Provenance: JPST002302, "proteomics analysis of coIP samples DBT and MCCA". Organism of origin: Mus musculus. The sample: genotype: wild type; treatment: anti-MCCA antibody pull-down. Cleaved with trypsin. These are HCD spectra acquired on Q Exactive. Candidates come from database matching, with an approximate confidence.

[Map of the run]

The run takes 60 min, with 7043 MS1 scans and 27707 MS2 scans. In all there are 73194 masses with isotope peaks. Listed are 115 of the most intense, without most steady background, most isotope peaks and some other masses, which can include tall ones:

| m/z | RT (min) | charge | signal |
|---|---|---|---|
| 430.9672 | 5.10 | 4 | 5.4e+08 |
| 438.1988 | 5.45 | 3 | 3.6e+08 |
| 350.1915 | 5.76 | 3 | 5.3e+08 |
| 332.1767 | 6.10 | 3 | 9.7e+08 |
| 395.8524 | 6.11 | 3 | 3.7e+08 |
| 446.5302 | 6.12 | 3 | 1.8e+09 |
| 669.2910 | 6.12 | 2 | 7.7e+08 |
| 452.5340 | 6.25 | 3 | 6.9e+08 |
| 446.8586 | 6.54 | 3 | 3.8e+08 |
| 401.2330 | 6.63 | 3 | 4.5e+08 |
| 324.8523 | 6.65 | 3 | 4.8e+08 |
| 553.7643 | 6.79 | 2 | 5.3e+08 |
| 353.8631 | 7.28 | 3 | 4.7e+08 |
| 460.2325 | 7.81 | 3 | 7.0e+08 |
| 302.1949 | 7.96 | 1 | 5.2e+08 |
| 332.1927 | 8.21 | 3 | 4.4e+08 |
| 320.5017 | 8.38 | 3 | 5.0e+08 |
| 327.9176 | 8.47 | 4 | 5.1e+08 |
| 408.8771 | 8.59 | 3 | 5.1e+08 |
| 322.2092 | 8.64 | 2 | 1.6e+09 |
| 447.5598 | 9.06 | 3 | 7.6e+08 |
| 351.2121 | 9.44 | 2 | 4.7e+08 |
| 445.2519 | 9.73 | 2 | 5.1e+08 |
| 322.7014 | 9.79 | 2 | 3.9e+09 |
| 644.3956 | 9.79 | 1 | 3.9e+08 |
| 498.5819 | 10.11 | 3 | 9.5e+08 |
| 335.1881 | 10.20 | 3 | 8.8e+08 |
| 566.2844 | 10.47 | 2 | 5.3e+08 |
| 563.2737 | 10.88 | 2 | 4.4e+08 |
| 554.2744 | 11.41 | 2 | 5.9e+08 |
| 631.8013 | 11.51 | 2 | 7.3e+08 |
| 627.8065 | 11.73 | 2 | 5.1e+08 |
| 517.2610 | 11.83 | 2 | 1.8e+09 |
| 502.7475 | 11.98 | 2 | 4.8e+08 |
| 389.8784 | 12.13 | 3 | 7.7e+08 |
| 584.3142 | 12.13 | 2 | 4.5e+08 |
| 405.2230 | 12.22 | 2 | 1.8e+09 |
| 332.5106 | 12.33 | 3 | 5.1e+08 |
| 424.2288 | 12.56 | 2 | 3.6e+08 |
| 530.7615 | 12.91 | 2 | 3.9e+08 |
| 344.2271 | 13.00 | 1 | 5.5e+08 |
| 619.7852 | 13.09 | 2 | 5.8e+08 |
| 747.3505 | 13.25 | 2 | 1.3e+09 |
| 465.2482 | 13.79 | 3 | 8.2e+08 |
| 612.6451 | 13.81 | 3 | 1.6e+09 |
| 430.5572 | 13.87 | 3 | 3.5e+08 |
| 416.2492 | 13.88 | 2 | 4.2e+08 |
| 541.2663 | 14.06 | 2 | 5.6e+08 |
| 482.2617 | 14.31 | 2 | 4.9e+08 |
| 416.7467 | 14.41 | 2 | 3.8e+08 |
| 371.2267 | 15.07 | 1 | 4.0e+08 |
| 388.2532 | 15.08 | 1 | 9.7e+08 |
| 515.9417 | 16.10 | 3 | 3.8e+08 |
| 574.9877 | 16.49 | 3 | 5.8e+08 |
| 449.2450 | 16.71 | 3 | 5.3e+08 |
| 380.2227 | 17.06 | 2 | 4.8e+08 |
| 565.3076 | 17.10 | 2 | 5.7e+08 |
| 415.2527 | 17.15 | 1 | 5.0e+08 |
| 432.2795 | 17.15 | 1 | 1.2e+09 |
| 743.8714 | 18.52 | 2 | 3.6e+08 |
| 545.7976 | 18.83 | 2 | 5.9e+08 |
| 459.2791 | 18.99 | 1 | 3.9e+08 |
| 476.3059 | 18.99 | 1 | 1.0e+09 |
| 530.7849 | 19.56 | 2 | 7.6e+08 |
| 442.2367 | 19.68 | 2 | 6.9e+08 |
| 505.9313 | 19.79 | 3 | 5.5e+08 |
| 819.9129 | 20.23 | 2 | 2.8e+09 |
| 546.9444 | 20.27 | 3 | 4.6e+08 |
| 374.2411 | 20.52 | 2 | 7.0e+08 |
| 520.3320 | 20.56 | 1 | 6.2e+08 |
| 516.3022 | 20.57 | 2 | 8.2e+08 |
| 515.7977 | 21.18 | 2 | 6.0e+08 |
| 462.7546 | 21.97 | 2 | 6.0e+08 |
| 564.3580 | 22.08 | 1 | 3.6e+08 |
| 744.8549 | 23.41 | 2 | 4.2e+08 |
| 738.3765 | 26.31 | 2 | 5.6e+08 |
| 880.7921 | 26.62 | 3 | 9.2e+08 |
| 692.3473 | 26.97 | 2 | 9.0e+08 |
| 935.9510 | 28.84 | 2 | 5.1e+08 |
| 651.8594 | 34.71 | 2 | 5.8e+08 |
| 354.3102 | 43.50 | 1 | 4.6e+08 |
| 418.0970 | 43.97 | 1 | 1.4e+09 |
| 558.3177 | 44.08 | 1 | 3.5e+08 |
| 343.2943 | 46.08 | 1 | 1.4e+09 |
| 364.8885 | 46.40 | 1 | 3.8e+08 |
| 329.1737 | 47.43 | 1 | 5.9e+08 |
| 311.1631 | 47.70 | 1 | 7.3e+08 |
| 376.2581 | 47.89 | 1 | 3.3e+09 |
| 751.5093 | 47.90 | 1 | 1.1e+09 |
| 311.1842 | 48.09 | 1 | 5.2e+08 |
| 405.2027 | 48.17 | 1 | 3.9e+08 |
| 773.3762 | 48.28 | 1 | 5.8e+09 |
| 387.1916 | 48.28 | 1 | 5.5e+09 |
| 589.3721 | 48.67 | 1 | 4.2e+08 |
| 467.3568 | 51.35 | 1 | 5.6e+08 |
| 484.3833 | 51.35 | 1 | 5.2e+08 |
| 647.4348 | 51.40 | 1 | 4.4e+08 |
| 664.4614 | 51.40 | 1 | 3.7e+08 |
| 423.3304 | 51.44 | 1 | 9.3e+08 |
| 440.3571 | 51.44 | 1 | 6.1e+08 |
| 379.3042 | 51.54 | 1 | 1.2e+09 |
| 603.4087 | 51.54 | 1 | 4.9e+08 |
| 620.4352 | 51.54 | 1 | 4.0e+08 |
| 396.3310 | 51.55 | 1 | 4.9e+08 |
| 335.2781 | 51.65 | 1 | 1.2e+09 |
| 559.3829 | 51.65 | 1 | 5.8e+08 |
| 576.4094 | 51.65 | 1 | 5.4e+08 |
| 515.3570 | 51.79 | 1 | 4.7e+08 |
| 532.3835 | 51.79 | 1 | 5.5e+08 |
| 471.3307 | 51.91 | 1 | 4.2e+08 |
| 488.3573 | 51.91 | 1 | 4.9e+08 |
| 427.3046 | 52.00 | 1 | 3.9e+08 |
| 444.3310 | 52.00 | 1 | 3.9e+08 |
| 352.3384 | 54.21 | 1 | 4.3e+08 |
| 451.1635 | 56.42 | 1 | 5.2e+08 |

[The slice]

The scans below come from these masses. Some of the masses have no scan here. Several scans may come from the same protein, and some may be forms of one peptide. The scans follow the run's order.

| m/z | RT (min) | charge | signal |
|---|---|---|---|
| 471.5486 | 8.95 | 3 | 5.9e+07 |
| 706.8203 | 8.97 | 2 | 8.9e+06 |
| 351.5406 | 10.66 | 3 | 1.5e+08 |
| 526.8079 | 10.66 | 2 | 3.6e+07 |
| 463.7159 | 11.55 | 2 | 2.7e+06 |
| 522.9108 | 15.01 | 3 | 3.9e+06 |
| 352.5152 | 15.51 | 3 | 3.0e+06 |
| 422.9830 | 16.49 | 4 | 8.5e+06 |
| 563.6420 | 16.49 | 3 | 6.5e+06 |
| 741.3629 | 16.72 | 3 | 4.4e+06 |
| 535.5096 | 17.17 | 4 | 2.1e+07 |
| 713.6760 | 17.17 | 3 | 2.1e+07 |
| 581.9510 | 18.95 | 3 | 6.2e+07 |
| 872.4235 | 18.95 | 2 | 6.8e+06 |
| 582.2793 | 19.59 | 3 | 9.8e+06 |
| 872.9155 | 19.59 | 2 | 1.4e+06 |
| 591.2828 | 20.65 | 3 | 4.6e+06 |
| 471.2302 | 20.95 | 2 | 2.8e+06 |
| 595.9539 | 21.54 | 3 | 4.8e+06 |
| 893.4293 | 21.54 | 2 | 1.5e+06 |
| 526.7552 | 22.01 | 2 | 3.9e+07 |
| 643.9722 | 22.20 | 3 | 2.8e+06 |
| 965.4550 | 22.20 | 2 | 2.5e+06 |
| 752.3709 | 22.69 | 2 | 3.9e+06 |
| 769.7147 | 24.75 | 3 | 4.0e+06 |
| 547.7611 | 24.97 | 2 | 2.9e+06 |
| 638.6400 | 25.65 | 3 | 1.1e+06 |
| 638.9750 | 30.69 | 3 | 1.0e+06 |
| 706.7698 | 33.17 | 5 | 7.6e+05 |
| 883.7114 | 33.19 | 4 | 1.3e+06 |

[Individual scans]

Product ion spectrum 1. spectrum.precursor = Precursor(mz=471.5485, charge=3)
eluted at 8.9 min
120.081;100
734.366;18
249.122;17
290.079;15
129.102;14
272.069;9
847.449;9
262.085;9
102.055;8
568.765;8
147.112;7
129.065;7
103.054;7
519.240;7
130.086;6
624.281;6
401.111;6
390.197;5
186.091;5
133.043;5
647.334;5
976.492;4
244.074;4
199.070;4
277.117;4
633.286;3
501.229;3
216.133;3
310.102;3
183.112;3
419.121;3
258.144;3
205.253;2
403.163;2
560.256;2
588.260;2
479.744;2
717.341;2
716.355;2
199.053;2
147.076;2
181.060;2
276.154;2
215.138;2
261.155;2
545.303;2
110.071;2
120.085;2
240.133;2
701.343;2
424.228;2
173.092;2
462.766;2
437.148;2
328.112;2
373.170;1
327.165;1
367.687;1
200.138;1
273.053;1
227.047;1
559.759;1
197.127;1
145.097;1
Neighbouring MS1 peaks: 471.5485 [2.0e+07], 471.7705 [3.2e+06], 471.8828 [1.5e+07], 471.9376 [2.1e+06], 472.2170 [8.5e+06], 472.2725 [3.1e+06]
Peak annotations: imm. E at 102.06; imm. F at 120.08; y1-H2O at 129.10; y1-NH3 at 130.09; imm. C(cam) at 133.04; y1 at 147.11; int SK at 216.13; a2 at 249.12; y2-H2O at 258.14; int EC[Carbamidomethyl]-CO at 262.09; int EC[Carbamidomethyl]-H2O at 272.07; y2 at 276.15; b2 at 277.12; int EC[Carbamidomethyl] at 290.08; y6^2 at 367.69; y3-NH3 at 373.17; y3 at 390.20; int EC[Carbamidomethyl]E-H2O at 401.11; int C[Carbamidomethyl]EI at 403.16; int EC[Carbamidomethyl]E at 419.12; y7^2 at 424.23; b3 at 437.15; y8-H2O^2 at 479.74; y4-H2O at 501.23; y4 at 519.24; y9-H2O^2 at 559.76; y9-NH3^2 at 560.26; y9^2 at 568.77; y10-H2O^2 at 624.28; y10^2 at 633.29; y5 at 647.33; y6-H2O at 716.36; y6-NH3 at 717.34; y6 at 734.37; y7 at 847.45; y8 at 976.49
Leading candidate: FEC[Carbamidomethyl]EISKENEK
ID confidence: almost certain

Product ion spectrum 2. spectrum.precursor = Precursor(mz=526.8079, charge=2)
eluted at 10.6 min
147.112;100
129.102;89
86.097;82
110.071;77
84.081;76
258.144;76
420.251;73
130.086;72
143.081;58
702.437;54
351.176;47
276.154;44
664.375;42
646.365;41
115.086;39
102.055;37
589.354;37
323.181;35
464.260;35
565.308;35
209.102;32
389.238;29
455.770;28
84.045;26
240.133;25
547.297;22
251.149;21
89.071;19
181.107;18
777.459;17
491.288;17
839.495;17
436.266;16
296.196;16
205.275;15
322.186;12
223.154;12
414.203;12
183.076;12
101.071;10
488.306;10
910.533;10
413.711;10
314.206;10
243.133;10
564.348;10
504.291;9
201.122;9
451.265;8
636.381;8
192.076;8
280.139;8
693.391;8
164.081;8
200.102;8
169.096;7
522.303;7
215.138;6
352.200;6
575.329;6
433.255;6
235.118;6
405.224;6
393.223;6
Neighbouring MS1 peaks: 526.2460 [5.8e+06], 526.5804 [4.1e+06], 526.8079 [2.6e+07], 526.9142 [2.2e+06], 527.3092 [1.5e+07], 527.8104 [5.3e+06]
Peak annotations: imm. E-H2O at 84.05; imm. K-NH3 at 84.08; imm. L/I at 86.10; imm. E at 102.06; imm. H at 110.07; a2 at 115.09; y1-H2O at 129.10; y1-NH3 at 130.09; b2 at 143.08; y1 at 147.11; int AH-CO at 181.11; int TV at 201.12; int AH at 209.10; int LT at 215.14; int HL-CO at 223.15; int IE at 243.13; int HL at 251.15; y2-H2O at 258.14; y2 at 276.15; int AAH at 280.14; int LTV-H2O at 296.20; int LTV at 314.21; int AHL at 322.19; a4 at 323.18; b4 at 351.18; int HLT at 352.20; y3 at 389.24; int AAHL at 393.22; y7^2 at 420.25; a5 at 436.27; int HLTV at 451.27; y8^2 at 455.77; b5 at 464.26; y4 at 488.31; y9^2 at 491.29; b6-H2O at 547.30; b6 at 565.31; y5 at 589.35; a7 at 636.38; b7-H2O at 646.37; b7 at 664.38; y6 at 702.44; b8 at 777.46; y7 at 839.50; y8 at 910.53
Leading candidate: AAAHLTVIEK
ID confidence: almost certain

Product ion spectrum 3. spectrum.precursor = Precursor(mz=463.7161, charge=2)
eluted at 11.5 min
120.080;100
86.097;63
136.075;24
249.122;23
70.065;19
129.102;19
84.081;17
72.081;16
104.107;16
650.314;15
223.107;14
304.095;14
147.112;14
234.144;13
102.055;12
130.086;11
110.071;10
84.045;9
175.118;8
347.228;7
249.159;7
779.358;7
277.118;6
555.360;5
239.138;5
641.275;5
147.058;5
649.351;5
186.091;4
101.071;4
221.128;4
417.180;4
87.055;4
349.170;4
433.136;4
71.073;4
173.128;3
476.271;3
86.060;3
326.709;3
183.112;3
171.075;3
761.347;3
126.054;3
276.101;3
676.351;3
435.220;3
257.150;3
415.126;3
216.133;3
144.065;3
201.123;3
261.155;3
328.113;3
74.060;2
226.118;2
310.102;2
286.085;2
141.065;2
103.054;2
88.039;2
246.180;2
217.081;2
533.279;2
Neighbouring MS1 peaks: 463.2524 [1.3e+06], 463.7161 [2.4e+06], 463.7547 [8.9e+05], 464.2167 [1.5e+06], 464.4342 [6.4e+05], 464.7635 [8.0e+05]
Peak annotations: imm. E-H2O at 84.05; imm. K-NH3 at 84.08; imm. L/I at 86.10; imm. E at 102.06; imm. F at 120.08; y1-H2O at 129.10; y1-NH3 at 130.09; y1 at 147.11; int IS-CO at 173.13; int IS-H2O at 183.11; int IS at 201.12; y2-H2O at 216.13; y2 at 234.14; a2 at 249.12; int EC[Propionamide]-CO at 276.10; b2 at 277.12; int EC[Propionamide]-H2O at 286.09; int EC[Propionamide] at 304.10; y3 at 347.23; int EC[Propionamide]E-H2O at 415.13; int C[Propionamide]EI at 417.18; int EC[Propionamide]E at 433.14; y4 at 476.27; y5 at 650.31; y6-H2O at 761.35; y6 at 779.36
Leading candidate: FEC[Propionamide]EISK
ID confidence: highly likely

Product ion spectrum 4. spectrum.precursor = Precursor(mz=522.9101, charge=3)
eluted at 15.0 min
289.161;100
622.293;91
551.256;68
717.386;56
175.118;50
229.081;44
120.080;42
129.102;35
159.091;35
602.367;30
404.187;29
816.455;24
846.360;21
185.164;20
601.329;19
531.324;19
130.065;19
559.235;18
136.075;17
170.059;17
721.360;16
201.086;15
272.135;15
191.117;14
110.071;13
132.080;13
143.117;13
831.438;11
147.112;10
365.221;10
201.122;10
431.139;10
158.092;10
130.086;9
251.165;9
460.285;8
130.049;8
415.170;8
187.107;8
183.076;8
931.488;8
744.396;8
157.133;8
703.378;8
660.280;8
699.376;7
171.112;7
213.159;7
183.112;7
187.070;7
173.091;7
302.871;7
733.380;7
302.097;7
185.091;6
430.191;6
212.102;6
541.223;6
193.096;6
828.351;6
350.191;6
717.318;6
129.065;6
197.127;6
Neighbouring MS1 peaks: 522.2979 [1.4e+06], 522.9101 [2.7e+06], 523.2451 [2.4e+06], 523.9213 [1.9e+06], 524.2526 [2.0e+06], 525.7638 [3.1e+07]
Peak annotations: imm. F at 120.08; int VA-CO at 143.12; y1-NH3 at 158.09; imm. W at 159.09; int VA at 171.11; y1 at 175.12; int GE at 187.07; y2-NH3 at 272.14; y2 at 289.16; int N[Deamidated]GE at 302.10; y3 at 404.19; b7-NH3^2 at 415.17; int KN[Deamidated]GE at 430.19; int N[Deamidated]GEE at 431.14; y4 at 551.26; y5 at 622.29; b6 at 717.32; y6 at 721.36; b7-H2O at 828.35; b7 at 846.36
Leading candidate: WTKN[Deamidated]GEEVAFDNR
ID confidence: highly likely

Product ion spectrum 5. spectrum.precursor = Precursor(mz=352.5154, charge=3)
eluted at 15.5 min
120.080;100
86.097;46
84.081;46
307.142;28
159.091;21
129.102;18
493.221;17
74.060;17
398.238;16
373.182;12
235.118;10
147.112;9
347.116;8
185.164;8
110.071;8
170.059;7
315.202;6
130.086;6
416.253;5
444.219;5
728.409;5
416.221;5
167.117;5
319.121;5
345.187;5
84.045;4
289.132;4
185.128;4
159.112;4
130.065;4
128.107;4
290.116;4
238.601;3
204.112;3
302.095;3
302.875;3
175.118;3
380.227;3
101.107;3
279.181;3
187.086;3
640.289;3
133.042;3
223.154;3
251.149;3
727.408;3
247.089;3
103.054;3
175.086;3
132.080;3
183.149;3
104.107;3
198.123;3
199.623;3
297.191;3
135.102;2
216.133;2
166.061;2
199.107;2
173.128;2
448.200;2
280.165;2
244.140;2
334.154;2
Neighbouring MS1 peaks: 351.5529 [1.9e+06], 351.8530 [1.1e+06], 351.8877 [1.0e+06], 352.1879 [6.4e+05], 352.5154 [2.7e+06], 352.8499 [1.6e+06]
Peak annotations: y1^2 at 74.06; imm. K-NH3 at 84.08; a1 at 101.11; imm. F at 120.08; y1-H2O at 129.10; y1-NH3 at 130.09; imm. C(cam) at 133.04; y1 at 147.11; imm. W at 159.09; b2-H2O at 198.12; b2-NH3 at 199.11; b4-H2O^2 at 199.62; b2 at 216.13; y3-NH3^2 at 238.60; y2-H2O at 289.13; y2-NH3 at 290.12; b3-H2O at 297.19; y2 at 307.14; b3 at 315.20; int WC[Carbamidomethyl]-CO at 319.12; int FW at 334.15; int WC[Carbamidomethyl] at 347.12; b4-H2O at 398.24; b4 at 416.25; y3 at 493.22; y4 at 640.29
Leading candidate: KSVTFWC[Carbamidomethyl]K
ID confidence: almost certain

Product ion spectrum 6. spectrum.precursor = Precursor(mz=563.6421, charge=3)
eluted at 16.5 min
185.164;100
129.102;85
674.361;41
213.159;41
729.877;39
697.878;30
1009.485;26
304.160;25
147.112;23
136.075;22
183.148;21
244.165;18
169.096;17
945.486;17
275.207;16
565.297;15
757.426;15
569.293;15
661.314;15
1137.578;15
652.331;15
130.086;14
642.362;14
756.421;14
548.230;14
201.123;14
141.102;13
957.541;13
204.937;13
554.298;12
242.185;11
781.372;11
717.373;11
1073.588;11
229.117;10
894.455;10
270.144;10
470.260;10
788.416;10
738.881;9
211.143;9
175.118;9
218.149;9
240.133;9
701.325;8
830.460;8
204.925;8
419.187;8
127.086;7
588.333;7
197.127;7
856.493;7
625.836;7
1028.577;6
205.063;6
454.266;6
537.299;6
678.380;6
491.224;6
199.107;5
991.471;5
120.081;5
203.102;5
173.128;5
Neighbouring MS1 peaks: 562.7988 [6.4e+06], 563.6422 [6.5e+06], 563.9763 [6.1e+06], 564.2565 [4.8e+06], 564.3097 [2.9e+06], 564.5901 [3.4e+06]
Peak annotations: y1-H2O at 129.10; y1-NH3 at 130.09; y1 at 147.11; a2 at 185.16; b2 at 213.16; y2 at 275.21; int PLKD at 454.27; y9^2 at 569.29; y5-CH4SO at 588.33; y10^2 at 625.84; y11-CH4SO^2 at 642.36; y5 at 652.33; y11^2 at 674.36; y6-CH4SO at 717.37; y12-H2O^2 at 729.88; y12^2 at 738.88; y13-CH4SO^2 at 756.42; y6 at 781.37; y13^2 at 788.42; y7-CH4SO at 830.46; y7 at 894.46; y8-CH4SO at 945.49; y8-H2O at 991.47; y8 at 1009.49; y9 at 1137.58
Leading candidate: IVEPLKDIETM[Oxidation]EKK
ID confidence: almost certain

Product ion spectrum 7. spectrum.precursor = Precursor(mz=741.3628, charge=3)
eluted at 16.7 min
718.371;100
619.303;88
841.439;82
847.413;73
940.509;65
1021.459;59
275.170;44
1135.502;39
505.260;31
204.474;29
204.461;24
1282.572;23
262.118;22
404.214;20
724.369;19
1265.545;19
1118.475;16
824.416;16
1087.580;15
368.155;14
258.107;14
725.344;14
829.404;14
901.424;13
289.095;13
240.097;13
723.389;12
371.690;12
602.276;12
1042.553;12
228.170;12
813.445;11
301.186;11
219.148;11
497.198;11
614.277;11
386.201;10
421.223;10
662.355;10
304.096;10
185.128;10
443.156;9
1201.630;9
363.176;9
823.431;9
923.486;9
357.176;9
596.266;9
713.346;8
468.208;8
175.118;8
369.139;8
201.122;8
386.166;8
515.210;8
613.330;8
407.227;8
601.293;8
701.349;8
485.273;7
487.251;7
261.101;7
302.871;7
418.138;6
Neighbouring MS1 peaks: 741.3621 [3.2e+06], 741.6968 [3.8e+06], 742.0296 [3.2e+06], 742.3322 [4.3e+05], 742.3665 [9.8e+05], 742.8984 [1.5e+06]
Peak annotations: y2-NH3 at 201.12; b2 at 228.17; int EQ-H2O at 240.10; int EQ at 258.11; int NC[Propionamide]-CO at 261.10; int FN at 262.12; y3 at 275.17; int NC[Propionamide] at 289.10; int C[Propionamide]E at 304.10; int QEV at 357.18; b6-NH3^2 at 363.18; int EQQ-H2O at 368.16; b6^2 at 371.69; int EQQ at 386.17; y4-H2O at 386.20; y4 at 404.21; int NC[Propionamide]E at 418.14; b7^2 at 421.22; b4 at 485.27; y5-H2O at 487.25; y5 at 505.26; int EQQE at 515.21; y6-H2O at 601.29; y6-NH3 at 602.28; b5 at 613.33; y6 at 619.30; y7-NH3 at 701.35; y7 at 718.37; b6-NH3 at 725.34; a7 at 813.45; b7-H2O at 823.43; b7-NH3 at 824.42; y8-H2O at 829.40; b7 at 841.44; y8 at 847.41; b15-NH3^2 at 901.42; b8-NH3 at 923.49; b8 at 940.51; y9 at 1021.46; b9 at 1087.58; y10-NH3 at 1118.48; y10 at 1135.50; y11-NH3 at 1265.55; y11 at 1282.57
Leading candidate: VKEQQEVVFNC[Propionamide]EVNTEGAK
ID confidence: highly likely

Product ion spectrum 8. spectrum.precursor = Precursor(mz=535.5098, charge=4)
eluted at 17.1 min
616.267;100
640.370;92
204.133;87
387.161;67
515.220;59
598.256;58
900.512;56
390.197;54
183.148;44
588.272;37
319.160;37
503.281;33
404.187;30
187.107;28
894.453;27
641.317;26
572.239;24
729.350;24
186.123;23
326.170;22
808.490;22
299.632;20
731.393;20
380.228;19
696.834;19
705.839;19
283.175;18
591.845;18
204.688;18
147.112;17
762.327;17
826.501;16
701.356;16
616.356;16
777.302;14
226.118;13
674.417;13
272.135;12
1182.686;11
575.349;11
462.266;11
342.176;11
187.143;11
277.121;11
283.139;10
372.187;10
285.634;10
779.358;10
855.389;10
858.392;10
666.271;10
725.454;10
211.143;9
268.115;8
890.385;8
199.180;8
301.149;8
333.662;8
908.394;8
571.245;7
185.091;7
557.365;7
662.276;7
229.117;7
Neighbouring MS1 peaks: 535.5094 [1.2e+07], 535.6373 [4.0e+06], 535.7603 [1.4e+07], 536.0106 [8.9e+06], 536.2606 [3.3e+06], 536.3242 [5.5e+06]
Peak annotations: y1 at 147.11; y2-H2O at 186.12; y2-NH3 at 187.11; y2 at 204.13; int DI at 229.12; b2 at 272.14; b5-H2O^2 at 299.63; y3-H2O at 301.15; y3 at 319.16; y4-H2O at 372.19; b3 at 387.16; y4 at 390.20; y5 at 503.28; b4 at 515.22; a5 at 588.27; b5-H2O at 598.26; b5 at 616.27; y12^2 at 641.32; y13-H2O^2 at 696.83; a6 at 701.36; y13^2 at 705.84; b6 at 729.35; y7 at 731.39; b13^2 at 762.33; b7 at 858.39; y8 at 894.45
Leading candidate: RDDQTLESGDKYDIIADGK
ID confidence: almost certain

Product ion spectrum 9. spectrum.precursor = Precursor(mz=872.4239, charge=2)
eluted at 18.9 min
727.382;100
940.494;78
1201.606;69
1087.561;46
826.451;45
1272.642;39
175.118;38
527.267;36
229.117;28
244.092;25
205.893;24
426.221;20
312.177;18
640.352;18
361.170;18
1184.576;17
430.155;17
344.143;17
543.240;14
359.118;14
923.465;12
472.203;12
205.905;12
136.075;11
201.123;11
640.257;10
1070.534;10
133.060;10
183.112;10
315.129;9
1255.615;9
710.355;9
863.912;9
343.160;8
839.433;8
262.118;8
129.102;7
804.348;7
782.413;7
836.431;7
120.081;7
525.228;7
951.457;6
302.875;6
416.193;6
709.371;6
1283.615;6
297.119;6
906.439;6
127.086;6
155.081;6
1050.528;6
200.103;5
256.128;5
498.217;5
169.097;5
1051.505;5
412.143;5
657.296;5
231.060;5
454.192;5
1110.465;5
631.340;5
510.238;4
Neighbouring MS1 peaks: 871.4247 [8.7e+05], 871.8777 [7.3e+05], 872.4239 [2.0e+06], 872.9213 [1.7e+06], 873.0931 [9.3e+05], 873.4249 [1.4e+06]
Peak annotations: imm. F at 120.08; y1 at 175.12; int QA at 200.10; a2 at 201.12; b2 at 229.12; int DD at 231.06; int DQ at 244.09; int NF at 262.12; y2 at 312.18; int DQA at 315.13; b3 at 344.14; int DDQ at 359.12; y3 at 426.22; int DDQA at 430.16; b4-H2O at 454.19; b4 at 472.20; y4-NH3 at 510.24; b5-H2O at 525.23; y4 at 527.27; b5 at 543.24; b6-NH3 at 640.26; y5 at 640.35; y6-H2O at 709.37; y6-NH3 at 710.36; y6 at 727.38; b7 at 804.35; y7 at 826.45; prec-NH3^2 at 863.91; y8-NH3 at 923.47; y8 at 940.49; y9-NH3 at 1070.53; y9 at 1087.56; y10-NH3 at 1184.58; y10 at 1201.61; y11-NH3 at 1255.62; y11 at 1272.64
Leading candidate: LDDQANFNVSLTNHR
ID confidence: almost certain

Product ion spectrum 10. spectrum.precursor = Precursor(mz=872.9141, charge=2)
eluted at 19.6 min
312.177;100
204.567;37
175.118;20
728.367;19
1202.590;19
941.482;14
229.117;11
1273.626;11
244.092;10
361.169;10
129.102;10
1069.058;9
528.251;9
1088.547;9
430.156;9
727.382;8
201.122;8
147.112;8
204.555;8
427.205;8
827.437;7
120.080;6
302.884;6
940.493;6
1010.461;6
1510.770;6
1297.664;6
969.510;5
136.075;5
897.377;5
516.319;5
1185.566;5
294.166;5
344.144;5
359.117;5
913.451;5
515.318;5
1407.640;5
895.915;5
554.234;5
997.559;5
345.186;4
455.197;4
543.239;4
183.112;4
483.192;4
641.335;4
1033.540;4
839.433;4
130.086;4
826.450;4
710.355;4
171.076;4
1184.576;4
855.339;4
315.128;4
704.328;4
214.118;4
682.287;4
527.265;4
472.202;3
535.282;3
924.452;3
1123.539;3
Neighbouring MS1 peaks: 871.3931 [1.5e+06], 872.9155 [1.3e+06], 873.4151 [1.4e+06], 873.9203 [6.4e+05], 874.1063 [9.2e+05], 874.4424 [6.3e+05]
Relative to scan 9, this peptide measures about 0.98 Da heavier. Recurring here: scan 9's b2, b3, b4, b5, y1 and y2. Moved by the same mass: that scan's y3 to 427.21, y4 to 528.25, y5 to 641.34, y6 to 728.37, y7 to 827.44.
Peak annotations: imm. F at 120.08; y1 at 175.12; a2 at 201.12; int NV at 214.12; b2 at 229.12; int DQ at 244.09; y2-H2O at 294.17; y2 at 312.18; int DQA at 315.13; b3 at 344.14; int DDQ at 359.12; y3 at 427.21; int DDQA at 430.16; b4 at 472.20; y4 at 528.25; b5 at 543.24; y5 at 641.34; y6-H2O at 710.36; y6 at 728.37; y7 at 827.44; y8-NH3 at 924.45; y8 at 941.48; y9 at 1088.55; y10-H2O at 1184.58; y10-NH3 at 1185.57; y10 at 1202.59; y11 at 1273.63
Leading candidate: LDDQANFNVSLTN[Deamidated]HR
ID confidence: almost certain

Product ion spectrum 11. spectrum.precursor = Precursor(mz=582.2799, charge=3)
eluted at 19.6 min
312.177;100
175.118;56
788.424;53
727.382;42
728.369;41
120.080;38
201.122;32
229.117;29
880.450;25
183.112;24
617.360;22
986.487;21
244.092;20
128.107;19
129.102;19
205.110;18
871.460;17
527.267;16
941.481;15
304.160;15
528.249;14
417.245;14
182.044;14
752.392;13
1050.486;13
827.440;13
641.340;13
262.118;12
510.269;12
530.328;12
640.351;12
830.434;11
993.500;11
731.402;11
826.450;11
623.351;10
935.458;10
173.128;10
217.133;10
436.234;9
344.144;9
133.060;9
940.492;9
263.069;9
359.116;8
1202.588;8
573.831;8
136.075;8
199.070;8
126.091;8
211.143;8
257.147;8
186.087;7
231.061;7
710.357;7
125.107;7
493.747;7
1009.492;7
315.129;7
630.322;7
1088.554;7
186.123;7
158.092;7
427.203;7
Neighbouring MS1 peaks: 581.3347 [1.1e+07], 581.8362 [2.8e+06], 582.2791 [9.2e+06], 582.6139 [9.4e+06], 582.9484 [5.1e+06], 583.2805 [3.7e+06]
Same neutral mass as scan 10, at another charge and at about the same time. Recurring here: scan 10's y3, y4, y5, y6, y7, y8, y9 and y10.
Peak annotations: imm. F at 120.08; y1-NH3 at 158.09; y1 at 175.12; a2 at 201.12; b2 at 229.12; y2 at 312.18; int DQA at 315.13; b3 at 344.14; int DDQ at 359.12; y3 at 427.20; y4 at 528.25; y5 at 641.34; y6-H2O at 710.36; y6 at 728.37; y7 at 827.44; y8 at 941.48; y9 at 1088.55; y10 at 1202.59
Leading candidate: LDDQANFNVSLTN[Deamidated]HR
ID confidence: highly likely

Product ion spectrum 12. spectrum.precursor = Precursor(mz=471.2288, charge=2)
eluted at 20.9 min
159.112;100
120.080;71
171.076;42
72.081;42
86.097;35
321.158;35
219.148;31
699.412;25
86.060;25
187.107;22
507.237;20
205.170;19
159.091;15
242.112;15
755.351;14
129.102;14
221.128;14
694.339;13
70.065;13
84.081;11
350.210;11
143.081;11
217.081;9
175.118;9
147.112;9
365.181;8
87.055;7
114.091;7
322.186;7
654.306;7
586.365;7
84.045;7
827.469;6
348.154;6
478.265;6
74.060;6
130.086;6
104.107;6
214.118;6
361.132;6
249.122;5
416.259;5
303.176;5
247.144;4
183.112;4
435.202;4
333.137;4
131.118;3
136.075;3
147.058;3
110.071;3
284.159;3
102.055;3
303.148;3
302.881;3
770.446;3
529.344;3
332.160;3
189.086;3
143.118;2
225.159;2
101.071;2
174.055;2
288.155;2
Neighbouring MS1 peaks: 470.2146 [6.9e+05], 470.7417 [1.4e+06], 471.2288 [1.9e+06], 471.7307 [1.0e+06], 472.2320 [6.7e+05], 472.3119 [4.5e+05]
Peak annotations: imm. V at 72.08; imm. T at 74.06; imm. K-NH3 at 84.08; imm. F at 120.08; y1-H2O at 129.10; y1-NH3 at 130.09; y1 at 147.11; imm. W at 159.09; a2 at 159.11; b2 at 187.11; int TF-CO at 221.13; int TF at 249.12; b3 at 288.16; y2-H2O at 303.15; y2 at 321.16; int WC[Propionamide]-CO at 333.14; int WC[Propionamide] at 361.13; int TFW at 435.20; y3 at 507.24; y4 at 654.31; y5 at 755.35
Leading candidate: SVTFWC[Propionamide]K
ID confidence: highly likely

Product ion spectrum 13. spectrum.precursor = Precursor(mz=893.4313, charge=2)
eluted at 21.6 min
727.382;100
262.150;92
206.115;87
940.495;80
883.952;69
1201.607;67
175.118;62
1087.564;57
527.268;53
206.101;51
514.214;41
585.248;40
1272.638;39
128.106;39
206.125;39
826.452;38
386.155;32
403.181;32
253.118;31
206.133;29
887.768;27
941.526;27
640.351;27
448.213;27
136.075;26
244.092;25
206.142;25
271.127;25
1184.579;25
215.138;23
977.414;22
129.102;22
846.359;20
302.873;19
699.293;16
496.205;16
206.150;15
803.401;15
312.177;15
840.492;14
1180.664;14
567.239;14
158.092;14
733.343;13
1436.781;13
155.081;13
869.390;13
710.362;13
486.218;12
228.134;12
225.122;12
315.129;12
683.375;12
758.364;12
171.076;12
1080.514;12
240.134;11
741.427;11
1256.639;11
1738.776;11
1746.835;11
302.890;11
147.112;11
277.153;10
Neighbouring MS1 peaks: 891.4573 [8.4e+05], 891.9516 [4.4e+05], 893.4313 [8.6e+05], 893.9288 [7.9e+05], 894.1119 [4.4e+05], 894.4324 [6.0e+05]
Compared with scan 9, this peptide measures about 42.01 Da heavier. Shared peaks include scan 9's y4, y5, y6, y7, y8, y9, y10 and y11. Shifted by that mass: scan 9's b2 to 271.13, b3 to 386.16, b4 to 514.21, b5 to 585.25, b7 to 846.36.
Peak annotations: a1 at 128.11; y1-NH3 at 158.09; y1 at 175.12; int LT at 215.14; int DQ at 244.09; b2-H2O at 253.12; b2 at 271.13; y2 at 312.18; int DQA at 315.13; b3 at 386.16; a4 at 486.22; b4-H2O at 496.21; b4 at 514.21; y4 at 527.27; b5-H2O at 567.24; b5 at 585.25; y5 at 640.35; b6 at 699.29; y6-NH3 at 710.36; y6 at 727.38; y13^2 at 758.36; y7 at 826.45; b7 at 846.36; y8 at 940.50; y9 at 1087.56; y10-NH3 at 1184.58; y10 at 1201.61; y11 at 1272.64
Leading candidate: [Acetyl]-LDDQANFNVSLTNHR
ID confidence: highly likely

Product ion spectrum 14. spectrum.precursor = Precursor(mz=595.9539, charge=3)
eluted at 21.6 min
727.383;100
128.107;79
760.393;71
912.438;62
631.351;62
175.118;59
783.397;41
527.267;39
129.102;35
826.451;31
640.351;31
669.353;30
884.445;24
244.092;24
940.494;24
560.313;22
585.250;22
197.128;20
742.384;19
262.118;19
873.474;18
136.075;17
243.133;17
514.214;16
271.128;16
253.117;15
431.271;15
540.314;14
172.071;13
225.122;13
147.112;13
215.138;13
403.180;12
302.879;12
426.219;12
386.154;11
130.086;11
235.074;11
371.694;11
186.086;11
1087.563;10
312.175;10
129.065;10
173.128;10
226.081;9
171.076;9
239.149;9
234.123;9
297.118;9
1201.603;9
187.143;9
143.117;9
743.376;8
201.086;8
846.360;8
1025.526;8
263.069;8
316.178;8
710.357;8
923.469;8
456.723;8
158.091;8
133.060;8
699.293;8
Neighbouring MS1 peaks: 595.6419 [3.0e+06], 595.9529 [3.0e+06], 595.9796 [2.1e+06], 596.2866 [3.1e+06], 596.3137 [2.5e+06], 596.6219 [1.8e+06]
The same neutral mass as scan 13, in a different charge state and at about the same time. Recurring here: that scan's y2, y4, y5, y6, y7, y8, y9 and y10.
Peak annotations: a1 at 128.11; y1-NH3 at 158.09; y1 at 175.12; int AN at 186.09; int LT-CO at 187.14; int LT-H2O at 197.13; int LT at 215.14; int NF-CO at 234.12; a2 at 243.13; int DQ at 244.09; b2-H2O at 253.12; int NF at 262.12; b2 at 271.13; y2 at 312.18; b3 at 386.15; y3 at 426.22; b4 at 514.21; y4 at 527.27; b5 at 585.25; y5 at 640.35; b6 at 699.29; y6-NH3 at 710.36; y6 at 727.38; y7 at 826.45; b7 at 846.36; y8-NH3 at 923.47; y8 at 940.49; y9 at 1087.56; y10 at 1201.60
Leading candidate: [Acetyl]-LDDQANFNVSLTNHR
ID confidence: highly likely

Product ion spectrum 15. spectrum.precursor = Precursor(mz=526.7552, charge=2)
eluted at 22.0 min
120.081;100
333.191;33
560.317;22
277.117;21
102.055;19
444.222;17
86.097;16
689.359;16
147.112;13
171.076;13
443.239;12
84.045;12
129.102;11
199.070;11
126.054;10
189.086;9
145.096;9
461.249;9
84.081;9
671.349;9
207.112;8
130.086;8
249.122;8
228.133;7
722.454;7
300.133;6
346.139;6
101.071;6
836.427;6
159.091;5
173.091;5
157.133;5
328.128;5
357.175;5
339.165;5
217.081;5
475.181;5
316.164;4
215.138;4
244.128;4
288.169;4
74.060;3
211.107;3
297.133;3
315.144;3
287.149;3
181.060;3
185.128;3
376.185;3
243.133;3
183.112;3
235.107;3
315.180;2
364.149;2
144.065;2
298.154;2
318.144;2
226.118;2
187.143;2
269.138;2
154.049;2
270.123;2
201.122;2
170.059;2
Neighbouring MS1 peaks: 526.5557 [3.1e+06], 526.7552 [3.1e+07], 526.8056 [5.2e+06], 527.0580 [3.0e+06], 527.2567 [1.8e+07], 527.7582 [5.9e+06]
Peak annotations: imm. E-H2O at 84.05; imm. K-NH3 at 84.08; imm. Q at 101.07; a1 at 102.06; imm. F at 120.08; y1-H2O at 129.10; y1-NH3 at 130.09; y1 at 147.11; imm. W at 159.09; a2 at 189.09; b2-H2O at 199.07; int SF-CO at 207.11; b2 at 217.08; int VQ at 228.13; int SF at 235.11; int FE-CO at 249.12; int FE at 277.12; int QW-CO at 287.15; int QW at 315.14; y2-H2O at 315.18; y2-NH3 at 316.16; y2 at 333.19; int EVQ-H2O at 339.17; b3-H2O at 346.14; int EVQ at 357.18; b3 at 364.15; int FEV at 376.19; y3-H2O at 443.24; y3-NH3 at 444.22; y3 at 461.25; b4-H2O at 475.18; y4 at 560.32; y5-H2O at 671.35; y5 at 689.36; y6 at 836.43
Leading candidate: ESFEVQWK
ID confidence: almost certain

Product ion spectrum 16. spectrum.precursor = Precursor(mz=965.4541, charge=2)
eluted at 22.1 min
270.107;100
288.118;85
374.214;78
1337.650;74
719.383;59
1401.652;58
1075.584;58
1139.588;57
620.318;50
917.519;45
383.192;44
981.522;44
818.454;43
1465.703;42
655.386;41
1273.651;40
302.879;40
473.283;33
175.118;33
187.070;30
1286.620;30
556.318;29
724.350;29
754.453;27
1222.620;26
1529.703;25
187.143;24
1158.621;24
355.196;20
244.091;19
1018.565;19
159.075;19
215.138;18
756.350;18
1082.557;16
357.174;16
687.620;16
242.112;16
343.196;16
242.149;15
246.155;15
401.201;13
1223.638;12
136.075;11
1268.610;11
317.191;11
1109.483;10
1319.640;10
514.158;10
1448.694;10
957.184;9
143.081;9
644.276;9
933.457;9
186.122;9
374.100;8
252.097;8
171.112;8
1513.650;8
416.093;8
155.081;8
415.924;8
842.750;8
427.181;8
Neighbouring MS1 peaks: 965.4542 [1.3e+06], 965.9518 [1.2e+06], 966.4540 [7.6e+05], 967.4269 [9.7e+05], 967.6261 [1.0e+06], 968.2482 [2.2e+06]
Peak annotations: imm. Y at 136.08; int AA at 143.08; a2 at 159.08; y1 at 175.12; b2 at 187.07; int TL-CO at 187.14; int TL at 215.14; int LQ at 242.15; int QD at 244.09; y2 at 246.16; b3-H2O at 270.11; b3 at 288.12; y3 at 317.19; int TLQ at 343.20; int LQD at 357.17; y4 at 374.21; b4-H2O at 383.19; b4 at 401.20; y5 at 473.28; y6-CH4SO at 556.32; y6 at 620.32; y7-CH4SO at 655.39; y7 at 719.38; y8-CH4SO at 754.45; y14-H2O^2 at 756.35; y8 at 818.45; y9-CH4SO at 917.52; prec-CH4SO^2 at 933.46; y9 at 981.52; y10-CH4SO at 1018.57; y11-CH4SO at 1075.58; y10 at 1082.56; y11 at 1139.59; y12-CH4SO at 1222.62; y12-H2O at 1268.61; y12 at 1286.62; y13-CH4SO at 1337.65; y13 at 1401.65; y14-CH4SO at 1465.70; y14 at 1529.70
Leading candidate: DATLQDM[Oxidation]GTYVVM[Oxidation]VGAAR
ID confidence: almost certain

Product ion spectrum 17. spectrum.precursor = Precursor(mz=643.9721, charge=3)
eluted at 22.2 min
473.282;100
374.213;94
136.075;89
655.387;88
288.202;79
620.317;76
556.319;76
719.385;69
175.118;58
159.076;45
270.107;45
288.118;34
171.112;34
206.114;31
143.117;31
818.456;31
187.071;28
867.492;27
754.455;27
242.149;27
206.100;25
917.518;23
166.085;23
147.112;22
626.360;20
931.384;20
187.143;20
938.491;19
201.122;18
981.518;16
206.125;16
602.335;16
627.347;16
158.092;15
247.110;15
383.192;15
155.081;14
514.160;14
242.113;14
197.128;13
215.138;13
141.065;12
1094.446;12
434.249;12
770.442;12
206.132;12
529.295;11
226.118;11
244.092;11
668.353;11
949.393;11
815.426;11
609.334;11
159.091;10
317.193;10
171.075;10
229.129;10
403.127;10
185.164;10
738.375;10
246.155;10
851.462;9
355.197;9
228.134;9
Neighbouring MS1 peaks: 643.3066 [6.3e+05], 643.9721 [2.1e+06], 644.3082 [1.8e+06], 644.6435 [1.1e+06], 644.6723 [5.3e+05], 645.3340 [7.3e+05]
The same neutral mass as scan 16, in a different charge state and at about the same time. Recurring here: scan 16's y2, y3, y4, y5, y6, y7, y8 and y9.
Peak annotations: imm. Y at 136.08; y1-NH3 at 158.09; a2 at 159.08; y1 at 175.12; b2 at 187.07; int TL-CO at 187.14; int TL-H2O at 197.13; int TL at 215.14; int VGA at 228.13; y2-NH3 at 229.13; int LQ at 242.15; int QD at 244.09; y2 at 246.16; int VM[Oxidation] at 247.11; b3-H2O at 270.11; b3 at 288.12; y3 at 317.19; y4 at 374.21; b4-H2O at 383.19; y5 at 473.28; y6-CH4SO at 556.32; y6 at 620.32; y7-CH4SO at 655.39; y7 at 719.39; y8-CH4SO at 754.46; y8 at 818.46; y9-CH4SO at 917.52; b9-H2O at 931.38; b9 at 949.39; y9 at 981.52; b10-H2O at 1094.45
Leading candidate: DATLQDM[Oxidation]GTYVVM[Oxidation]VGAAR
ID confidence: almost certain

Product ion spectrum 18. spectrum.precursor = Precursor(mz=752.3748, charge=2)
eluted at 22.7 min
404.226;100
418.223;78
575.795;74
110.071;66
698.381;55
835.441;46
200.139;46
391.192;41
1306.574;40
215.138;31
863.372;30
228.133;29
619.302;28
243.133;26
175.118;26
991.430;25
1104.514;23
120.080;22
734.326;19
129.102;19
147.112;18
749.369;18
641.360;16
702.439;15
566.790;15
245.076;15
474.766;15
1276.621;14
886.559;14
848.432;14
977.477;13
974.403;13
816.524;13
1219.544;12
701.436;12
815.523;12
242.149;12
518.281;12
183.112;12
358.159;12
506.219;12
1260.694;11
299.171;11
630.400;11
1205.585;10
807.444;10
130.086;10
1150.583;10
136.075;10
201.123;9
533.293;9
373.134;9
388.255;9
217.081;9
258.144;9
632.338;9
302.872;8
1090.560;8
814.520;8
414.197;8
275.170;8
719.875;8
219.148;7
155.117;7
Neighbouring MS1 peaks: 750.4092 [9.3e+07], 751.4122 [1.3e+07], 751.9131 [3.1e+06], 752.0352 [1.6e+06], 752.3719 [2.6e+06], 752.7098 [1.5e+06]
Peak annotations: y1-H2O at 129.10; y1-NH3 at 130.09; y1 at 147.11; a2 at 200.14; b2 at 228.13; b3 at 299.17; b4 at 414.20; y5 at 533.29; y7 at 749.37; y8 at 848.43; y9 at 977.48; y10 at 1090.56; y11 at 1205.59; y12 at 1276.62
Leading candidate: NLAN[Deamidated]LEVSEGDTIK
ID confidence: almost certain

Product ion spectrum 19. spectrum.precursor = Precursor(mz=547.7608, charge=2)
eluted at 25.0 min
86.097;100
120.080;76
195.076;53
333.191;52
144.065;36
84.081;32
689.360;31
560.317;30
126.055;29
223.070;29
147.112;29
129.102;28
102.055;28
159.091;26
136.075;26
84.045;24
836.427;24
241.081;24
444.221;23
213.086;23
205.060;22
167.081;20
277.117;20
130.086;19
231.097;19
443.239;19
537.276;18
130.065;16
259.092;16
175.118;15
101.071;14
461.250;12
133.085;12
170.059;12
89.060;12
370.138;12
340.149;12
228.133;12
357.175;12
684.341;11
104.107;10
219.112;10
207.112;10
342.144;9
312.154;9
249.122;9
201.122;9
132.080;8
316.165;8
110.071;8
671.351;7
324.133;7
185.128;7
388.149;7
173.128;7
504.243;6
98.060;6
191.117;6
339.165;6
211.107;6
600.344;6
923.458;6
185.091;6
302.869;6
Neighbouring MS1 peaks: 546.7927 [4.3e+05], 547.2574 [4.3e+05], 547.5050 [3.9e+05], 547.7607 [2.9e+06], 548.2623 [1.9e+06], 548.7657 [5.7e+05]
Relative to scan 15, the neutral mass is about 42.01 Da heavier. The peaks in common include scan 15's y1, y2, y3, y4, y5 and y6. Moved by the same mass: that scan's b2 to 259.09.
Peak annotations: imm. E-H2O at 84.05; imm. K-NH3 at 84.08; imm. Q at 101.07; imm. E at 102.06; imm. F at 120.08; y1-H2O at 129.10; y1-NH3 at 130.09; a1 at 144.07; y1 at 147.11; imm. W at 159.09; a2 at 231.10; b2-H2O at 241.08; b2 at 259.09; y2-NH3 at 316.17; y2 at 333.19; int EVQ-H2O at 339.17; int EVQ at 357.18; b3-H2O at 388.15; y3-H2O at 443.24; y3-NH3 at 444.22; y3 at 461.25; int FEVQ at 504.24; y4 at 560.32; y5-H2O at 671.35; y5 at 689.36; y6 at 836.43; y7 at 923.46
Leading candidate: [Acetyl]-ESFEVQWK
ID confidence: highly likely

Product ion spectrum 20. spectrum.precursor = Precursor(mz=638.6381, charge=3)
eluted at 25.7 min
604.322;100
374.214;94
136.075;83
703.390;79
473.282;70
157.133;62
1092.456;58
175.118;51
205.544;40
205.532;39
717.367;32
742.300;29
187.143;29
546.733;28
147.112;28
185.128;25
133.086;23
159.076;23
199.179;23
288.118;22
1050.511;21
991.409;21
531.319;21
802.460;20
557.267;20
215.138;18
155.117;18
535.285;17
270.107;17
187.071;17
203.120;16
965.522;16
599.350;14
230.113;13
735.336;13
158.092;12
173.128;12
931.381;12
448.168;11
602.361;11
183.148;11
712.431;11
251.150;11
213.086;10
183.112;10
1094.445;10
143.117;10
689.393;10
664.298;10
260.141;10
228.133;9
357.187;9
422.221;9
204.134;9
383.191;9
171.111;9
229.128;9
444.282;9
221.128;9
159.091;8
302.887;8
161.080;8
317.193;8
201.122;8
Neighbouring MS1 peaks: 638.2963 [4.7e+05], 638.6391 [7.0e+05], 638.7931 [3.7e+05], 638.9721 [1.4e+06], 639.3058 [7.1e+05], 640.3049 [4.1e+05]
Against scan 16, the neutral mass is about 16.00 Da lighter. Shared peaks include scan 16's b2, b3, y1, y3, y4 and y5. Moved by the same mass: that scan's y6 to 604.32, y7 to 703.39, y8 to 802.46, y9 to 965.52.
Peak annotations: imm. Y at 136.08; y1-NH3 at 158.09; a2 at 159.08; y1 at 175.12; b2 at 187.07; int TL-CO at 187.14; int TL at 215.14; int VGA at 228.13; y2-NH3 at 229.13; b3-H2O at 270.11; b3 at 288.12; y3 at 317.19; y4-NH3 at 357.19; y4 at 374.21; b4-H2O at 383.19; y5 at 473.28; y6 at 604.32; y7 at 703.39; y8 at 802.46; b9-H2O at 931.38; y9 at 965.52; b10-H2O at 1094.45
Leading candidate: DATLQDM[Oxidation]GTYVVMVGAAR
ID confidence: almost certain

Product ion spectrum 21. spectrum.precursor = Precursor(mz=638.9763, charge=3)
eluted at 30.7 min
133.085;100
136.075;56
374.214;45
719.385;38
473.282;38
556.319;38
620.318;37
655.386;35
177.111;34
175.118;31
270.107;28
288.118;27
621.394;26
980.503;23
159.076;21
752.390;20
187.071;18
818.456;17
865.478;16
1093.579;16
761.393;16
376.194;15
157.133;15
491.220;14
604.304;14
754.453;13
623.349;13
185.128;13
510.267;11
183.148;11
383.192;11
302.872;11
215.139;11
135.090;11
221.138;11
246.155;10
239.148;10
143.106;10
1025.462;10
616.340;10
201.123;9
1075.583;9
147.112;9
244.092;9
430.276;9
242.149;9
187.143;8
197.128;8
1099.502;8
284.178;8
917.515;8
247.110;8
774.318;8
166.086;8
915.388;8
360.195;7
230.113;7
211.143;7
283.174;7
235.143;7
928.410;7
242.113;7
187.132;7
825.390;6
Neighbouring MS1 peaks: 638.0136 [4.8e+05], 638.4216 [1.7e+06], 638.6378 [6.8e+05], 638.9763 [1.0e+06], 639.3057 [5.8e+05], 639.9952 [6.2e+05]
Peak annotations: imm. Y at 136.08; a2 at 159.08; y1 at 175.12; b2 at 187.07; y2 at 246.16; b3-H2O at 270.11; b3 at 288.12; y7^2 at 360.20; y4 at 374.21; b4-H2O at 383.19; y5 at 473.28; y6-CH4SO at 556.32; y6 at 620.32; y7-CH4SO at 655.39; y7 at 719.39; y8-CH4SO at 754.45; y8 at 818.46; b9-H2O at 915.39; y9-CH4SO at 917.52; y11-CH4SO at 1075.58
Leading candidate: DATLQDMGTYVVM[Oxidation]VGAAR with an M+1 precursor
ID confidence: almost certain

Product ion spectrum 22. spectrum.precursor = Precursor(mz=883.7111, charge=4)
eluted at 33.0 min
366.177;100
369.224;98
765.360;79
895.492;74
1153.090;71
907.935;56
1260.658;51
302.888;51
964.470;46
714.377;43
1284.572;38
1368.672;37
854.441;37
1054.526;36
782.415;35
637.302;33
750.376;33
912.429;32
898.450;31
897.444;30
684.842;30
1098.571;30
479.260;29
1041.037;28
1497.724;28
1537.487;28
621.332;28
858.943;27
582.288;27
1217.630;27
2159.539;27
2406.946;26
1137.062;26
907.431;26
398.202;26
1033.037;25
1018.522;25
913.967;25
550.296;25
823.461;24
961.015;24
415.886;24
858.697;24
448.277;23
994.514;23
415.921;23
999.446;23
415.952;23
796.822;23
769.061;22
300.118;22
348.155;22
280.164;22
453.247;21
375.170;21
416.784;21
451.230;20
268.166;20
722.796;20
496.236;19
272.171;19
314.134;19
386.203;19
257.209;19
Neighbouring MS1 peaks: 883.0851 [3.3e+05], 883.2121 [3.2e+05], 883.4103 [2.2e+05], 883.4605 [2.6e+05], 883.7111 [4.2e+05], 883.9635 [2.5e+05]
Peak annotations: int AEF at 348.16; b3 at 366.18; int C[Carbamidomethyl]TI at 375.17; int GEKA at 386.20; y4 at 448.28; int HELA at 451.23; int PQNL at 453.25; b4 at 479.26; b5 at 550.30; int PQNLE at 582.29; b6 at 621.33; y12^2 at 684.84; b7 at 750.38; y20^3 at 769.06; y7 at 854.44; b8 at 897.44; b8+i at 898.45; y9 at 1054.53; y29^3 at 1098.57; y20^2 at 1153.09; y22^2 at 1260.66; y12 at 1368.67; y13 at 1497.72
Leading candidate: VHELAAEFISKPQNLEILEGEKAEFVC[Carbamidomethyl]TISK with an M+2 precursor
ID confidence: highly likely

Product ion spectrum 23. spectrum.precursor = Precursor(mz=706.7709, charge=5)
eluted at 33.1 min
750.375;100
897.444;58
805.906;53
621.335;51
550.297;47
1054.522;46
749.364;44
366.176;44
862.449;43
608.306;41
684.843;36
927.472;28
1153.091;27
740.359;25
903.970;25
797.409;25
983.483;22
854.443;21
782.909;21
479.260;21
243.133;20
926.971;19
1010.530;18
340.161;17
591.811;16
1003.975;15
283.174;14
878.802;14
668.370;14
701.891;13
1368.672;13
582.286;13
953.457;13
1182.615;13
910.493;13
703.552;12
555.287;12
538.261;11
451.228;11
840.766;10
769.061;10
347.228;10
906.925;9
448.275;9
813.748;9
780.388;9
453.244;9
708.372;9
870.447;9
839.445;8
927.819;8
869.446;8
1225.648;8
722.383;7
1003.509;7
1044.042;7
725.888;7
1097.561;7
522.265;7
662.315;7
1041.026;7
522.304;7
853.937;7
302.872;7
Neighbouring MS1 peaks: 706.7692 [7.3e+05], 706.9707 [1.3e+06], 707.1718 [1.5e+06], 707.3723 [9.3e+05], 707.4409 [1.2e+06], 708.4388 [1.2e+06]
Peak annotations: int EL at 243.13; int PQN at 340.16; y3 at 347.23; b3 at 366.18; y4 at 448.28; int HELA at 451.23; int PQNL at 453.24; b4 at 479.26; a5 at 522.30; b5 at 550.30; int PQNLE at 582.29; y10^2 at 591.81; y5 at 608.31; b6 at 621.34; y12^2 at 684.84; a7 at 722.38; b13^2 at 725.89; y13-H2O^2 at 740.36; y13^2 at 749.36; b7 at 750.38; y20^3 at 769.06; b14^2 at 782.91; y14^2 at 805.91; b15^2 at 839.45; y22^3 at 840.77; y15-NH3^2 at 853.94; y7 at 854.44; y15^2 at 862.45; a8 at 869.45; a8+i at 870.45; b8 at 897.44; b16^2 at 903.97; y16^2 at 926.97; y16^2+i at 927.47; y8 at 983.48; b9 at 1010.53; y9 at 1054.52; b10 at 1097.56; y20^2 at 1153.09; y10 at 1182.62; b11 at 1225.65; y12 at 1368.67
Leading candidate: VHELAAEFISKPQNLEILEGEKAEFVC[Carbamidomethyl]TISK
ID confidence: almost certain

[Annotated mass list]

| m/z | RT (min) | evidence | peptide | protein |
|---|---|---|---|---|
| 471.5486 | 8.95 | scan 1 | FEC[Carbamidomethyl]EISKENEK | Ttn |
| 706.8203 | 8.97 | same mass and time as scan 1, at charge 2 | FEC[Carbamidomethyl]EISKENEK | Ttn |
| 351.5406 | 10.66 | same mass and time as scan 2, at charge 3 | AAAHLTVIEK | Ttn |
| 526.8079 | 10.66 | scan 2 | AAAHLTVIEK | Ttn |
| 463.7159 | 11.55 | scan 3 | FEC[Propionamide]EISK | Ttn |
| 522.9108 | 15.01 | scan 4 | WTKN[Deamidated]GEEVAFDNR | Ttn |
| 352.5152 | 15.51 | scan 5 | KSVTFWC[Carbamidomethyl]K | Ttn |
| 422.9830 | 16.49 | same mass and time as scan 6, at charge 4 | IVEPLKDIETM[Oxidation]EKK | Ttn |
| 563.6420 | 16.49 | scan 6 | IVEPLKDIETM[Oxidation]EKK | Ttn |
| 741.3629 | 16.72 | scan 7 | VKEQQEVVFNC[Propionamide]EVNTEGAK | Ttn |
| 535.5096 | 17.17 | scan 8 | RDDQTLESGDKYDIIADGK | Ttn |
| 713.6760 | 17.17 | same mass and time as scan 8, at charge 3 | RDDQTLESGDKYDIIADGK | Ttn |
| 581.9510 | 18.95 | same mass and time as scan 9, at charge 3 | LDDQANFNVSLTNHR | Ttn |
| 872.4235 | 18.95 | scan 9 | LDDQANFNVSLTNHR | Ttn |
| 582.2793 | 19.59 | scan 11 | LDDQANFNVSLTN[Deamidated]HR | Ttn |
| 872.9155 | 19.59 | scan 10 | LDDQANFNVSLTN[Deamidated]HR | Ttn |
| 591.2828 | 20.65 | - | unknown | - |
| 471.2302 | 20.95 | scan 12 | SVTFWC[Propionamide]K | Ttn |
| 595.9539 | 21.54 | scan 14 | [Acetyl]-LDDQANFNVSLTNHR | Ttn |
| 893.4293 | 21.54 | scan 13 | [Acetyl]-LDDQANFNVSLTNHR | Ttn |
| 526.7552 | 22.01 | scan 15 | ESFEVQWK | Ttn |
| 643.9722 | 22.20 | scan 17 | DATLQDM[Oxidation]GTYVVM[Oxidation]VGAAR | Ttn |
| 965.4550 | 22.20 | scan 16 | DATLQDM[Oxidation]GTYVVM[Oxidation]VGAAR | Ttn |
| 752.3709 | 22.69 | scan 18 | NLAN[Deamidated]LEVSEGDTIK | Ttn |
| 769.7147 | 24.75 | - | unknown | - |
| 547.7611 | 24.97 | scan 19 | [Acetyl]-ESFEVQWK | Ttn |
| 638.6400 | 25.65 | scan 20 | DATLQDM[Oxidation]GTYVVMVGAAR | Ttn |
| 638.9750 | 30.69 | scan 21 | DATLQDMGTYVVM[Oxidation]VGAAR with an M+1 precursor | Ttn |
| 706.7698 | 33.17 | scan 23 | VHELAAEFISKPQNLEILEGEKAEFVC[Carbamidomethyl]TISK | Ttn |
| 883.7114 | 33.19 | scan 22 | VHELAAEFISKPQNLEILEGEKAEFVC[Carbamidomethyl]TISK with an M+2 precursor | Ttn |

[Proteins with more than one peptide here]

- Scans 1, 2, 3, 4, 5, 6, 7, 8, 9, 10, 11, 12, 13, 14, 15, 16, 17, 18, 19, 20, 21, 22 and 23: 14 peptides of Titin (Ttn, A2ASS6). These scans cover residues 14182-14192, 14257-14270, 14336-14393, 14401-14428, 14440-14458, 14492-14506, 14525-14545 and 14555-14567 of its 35213 residues.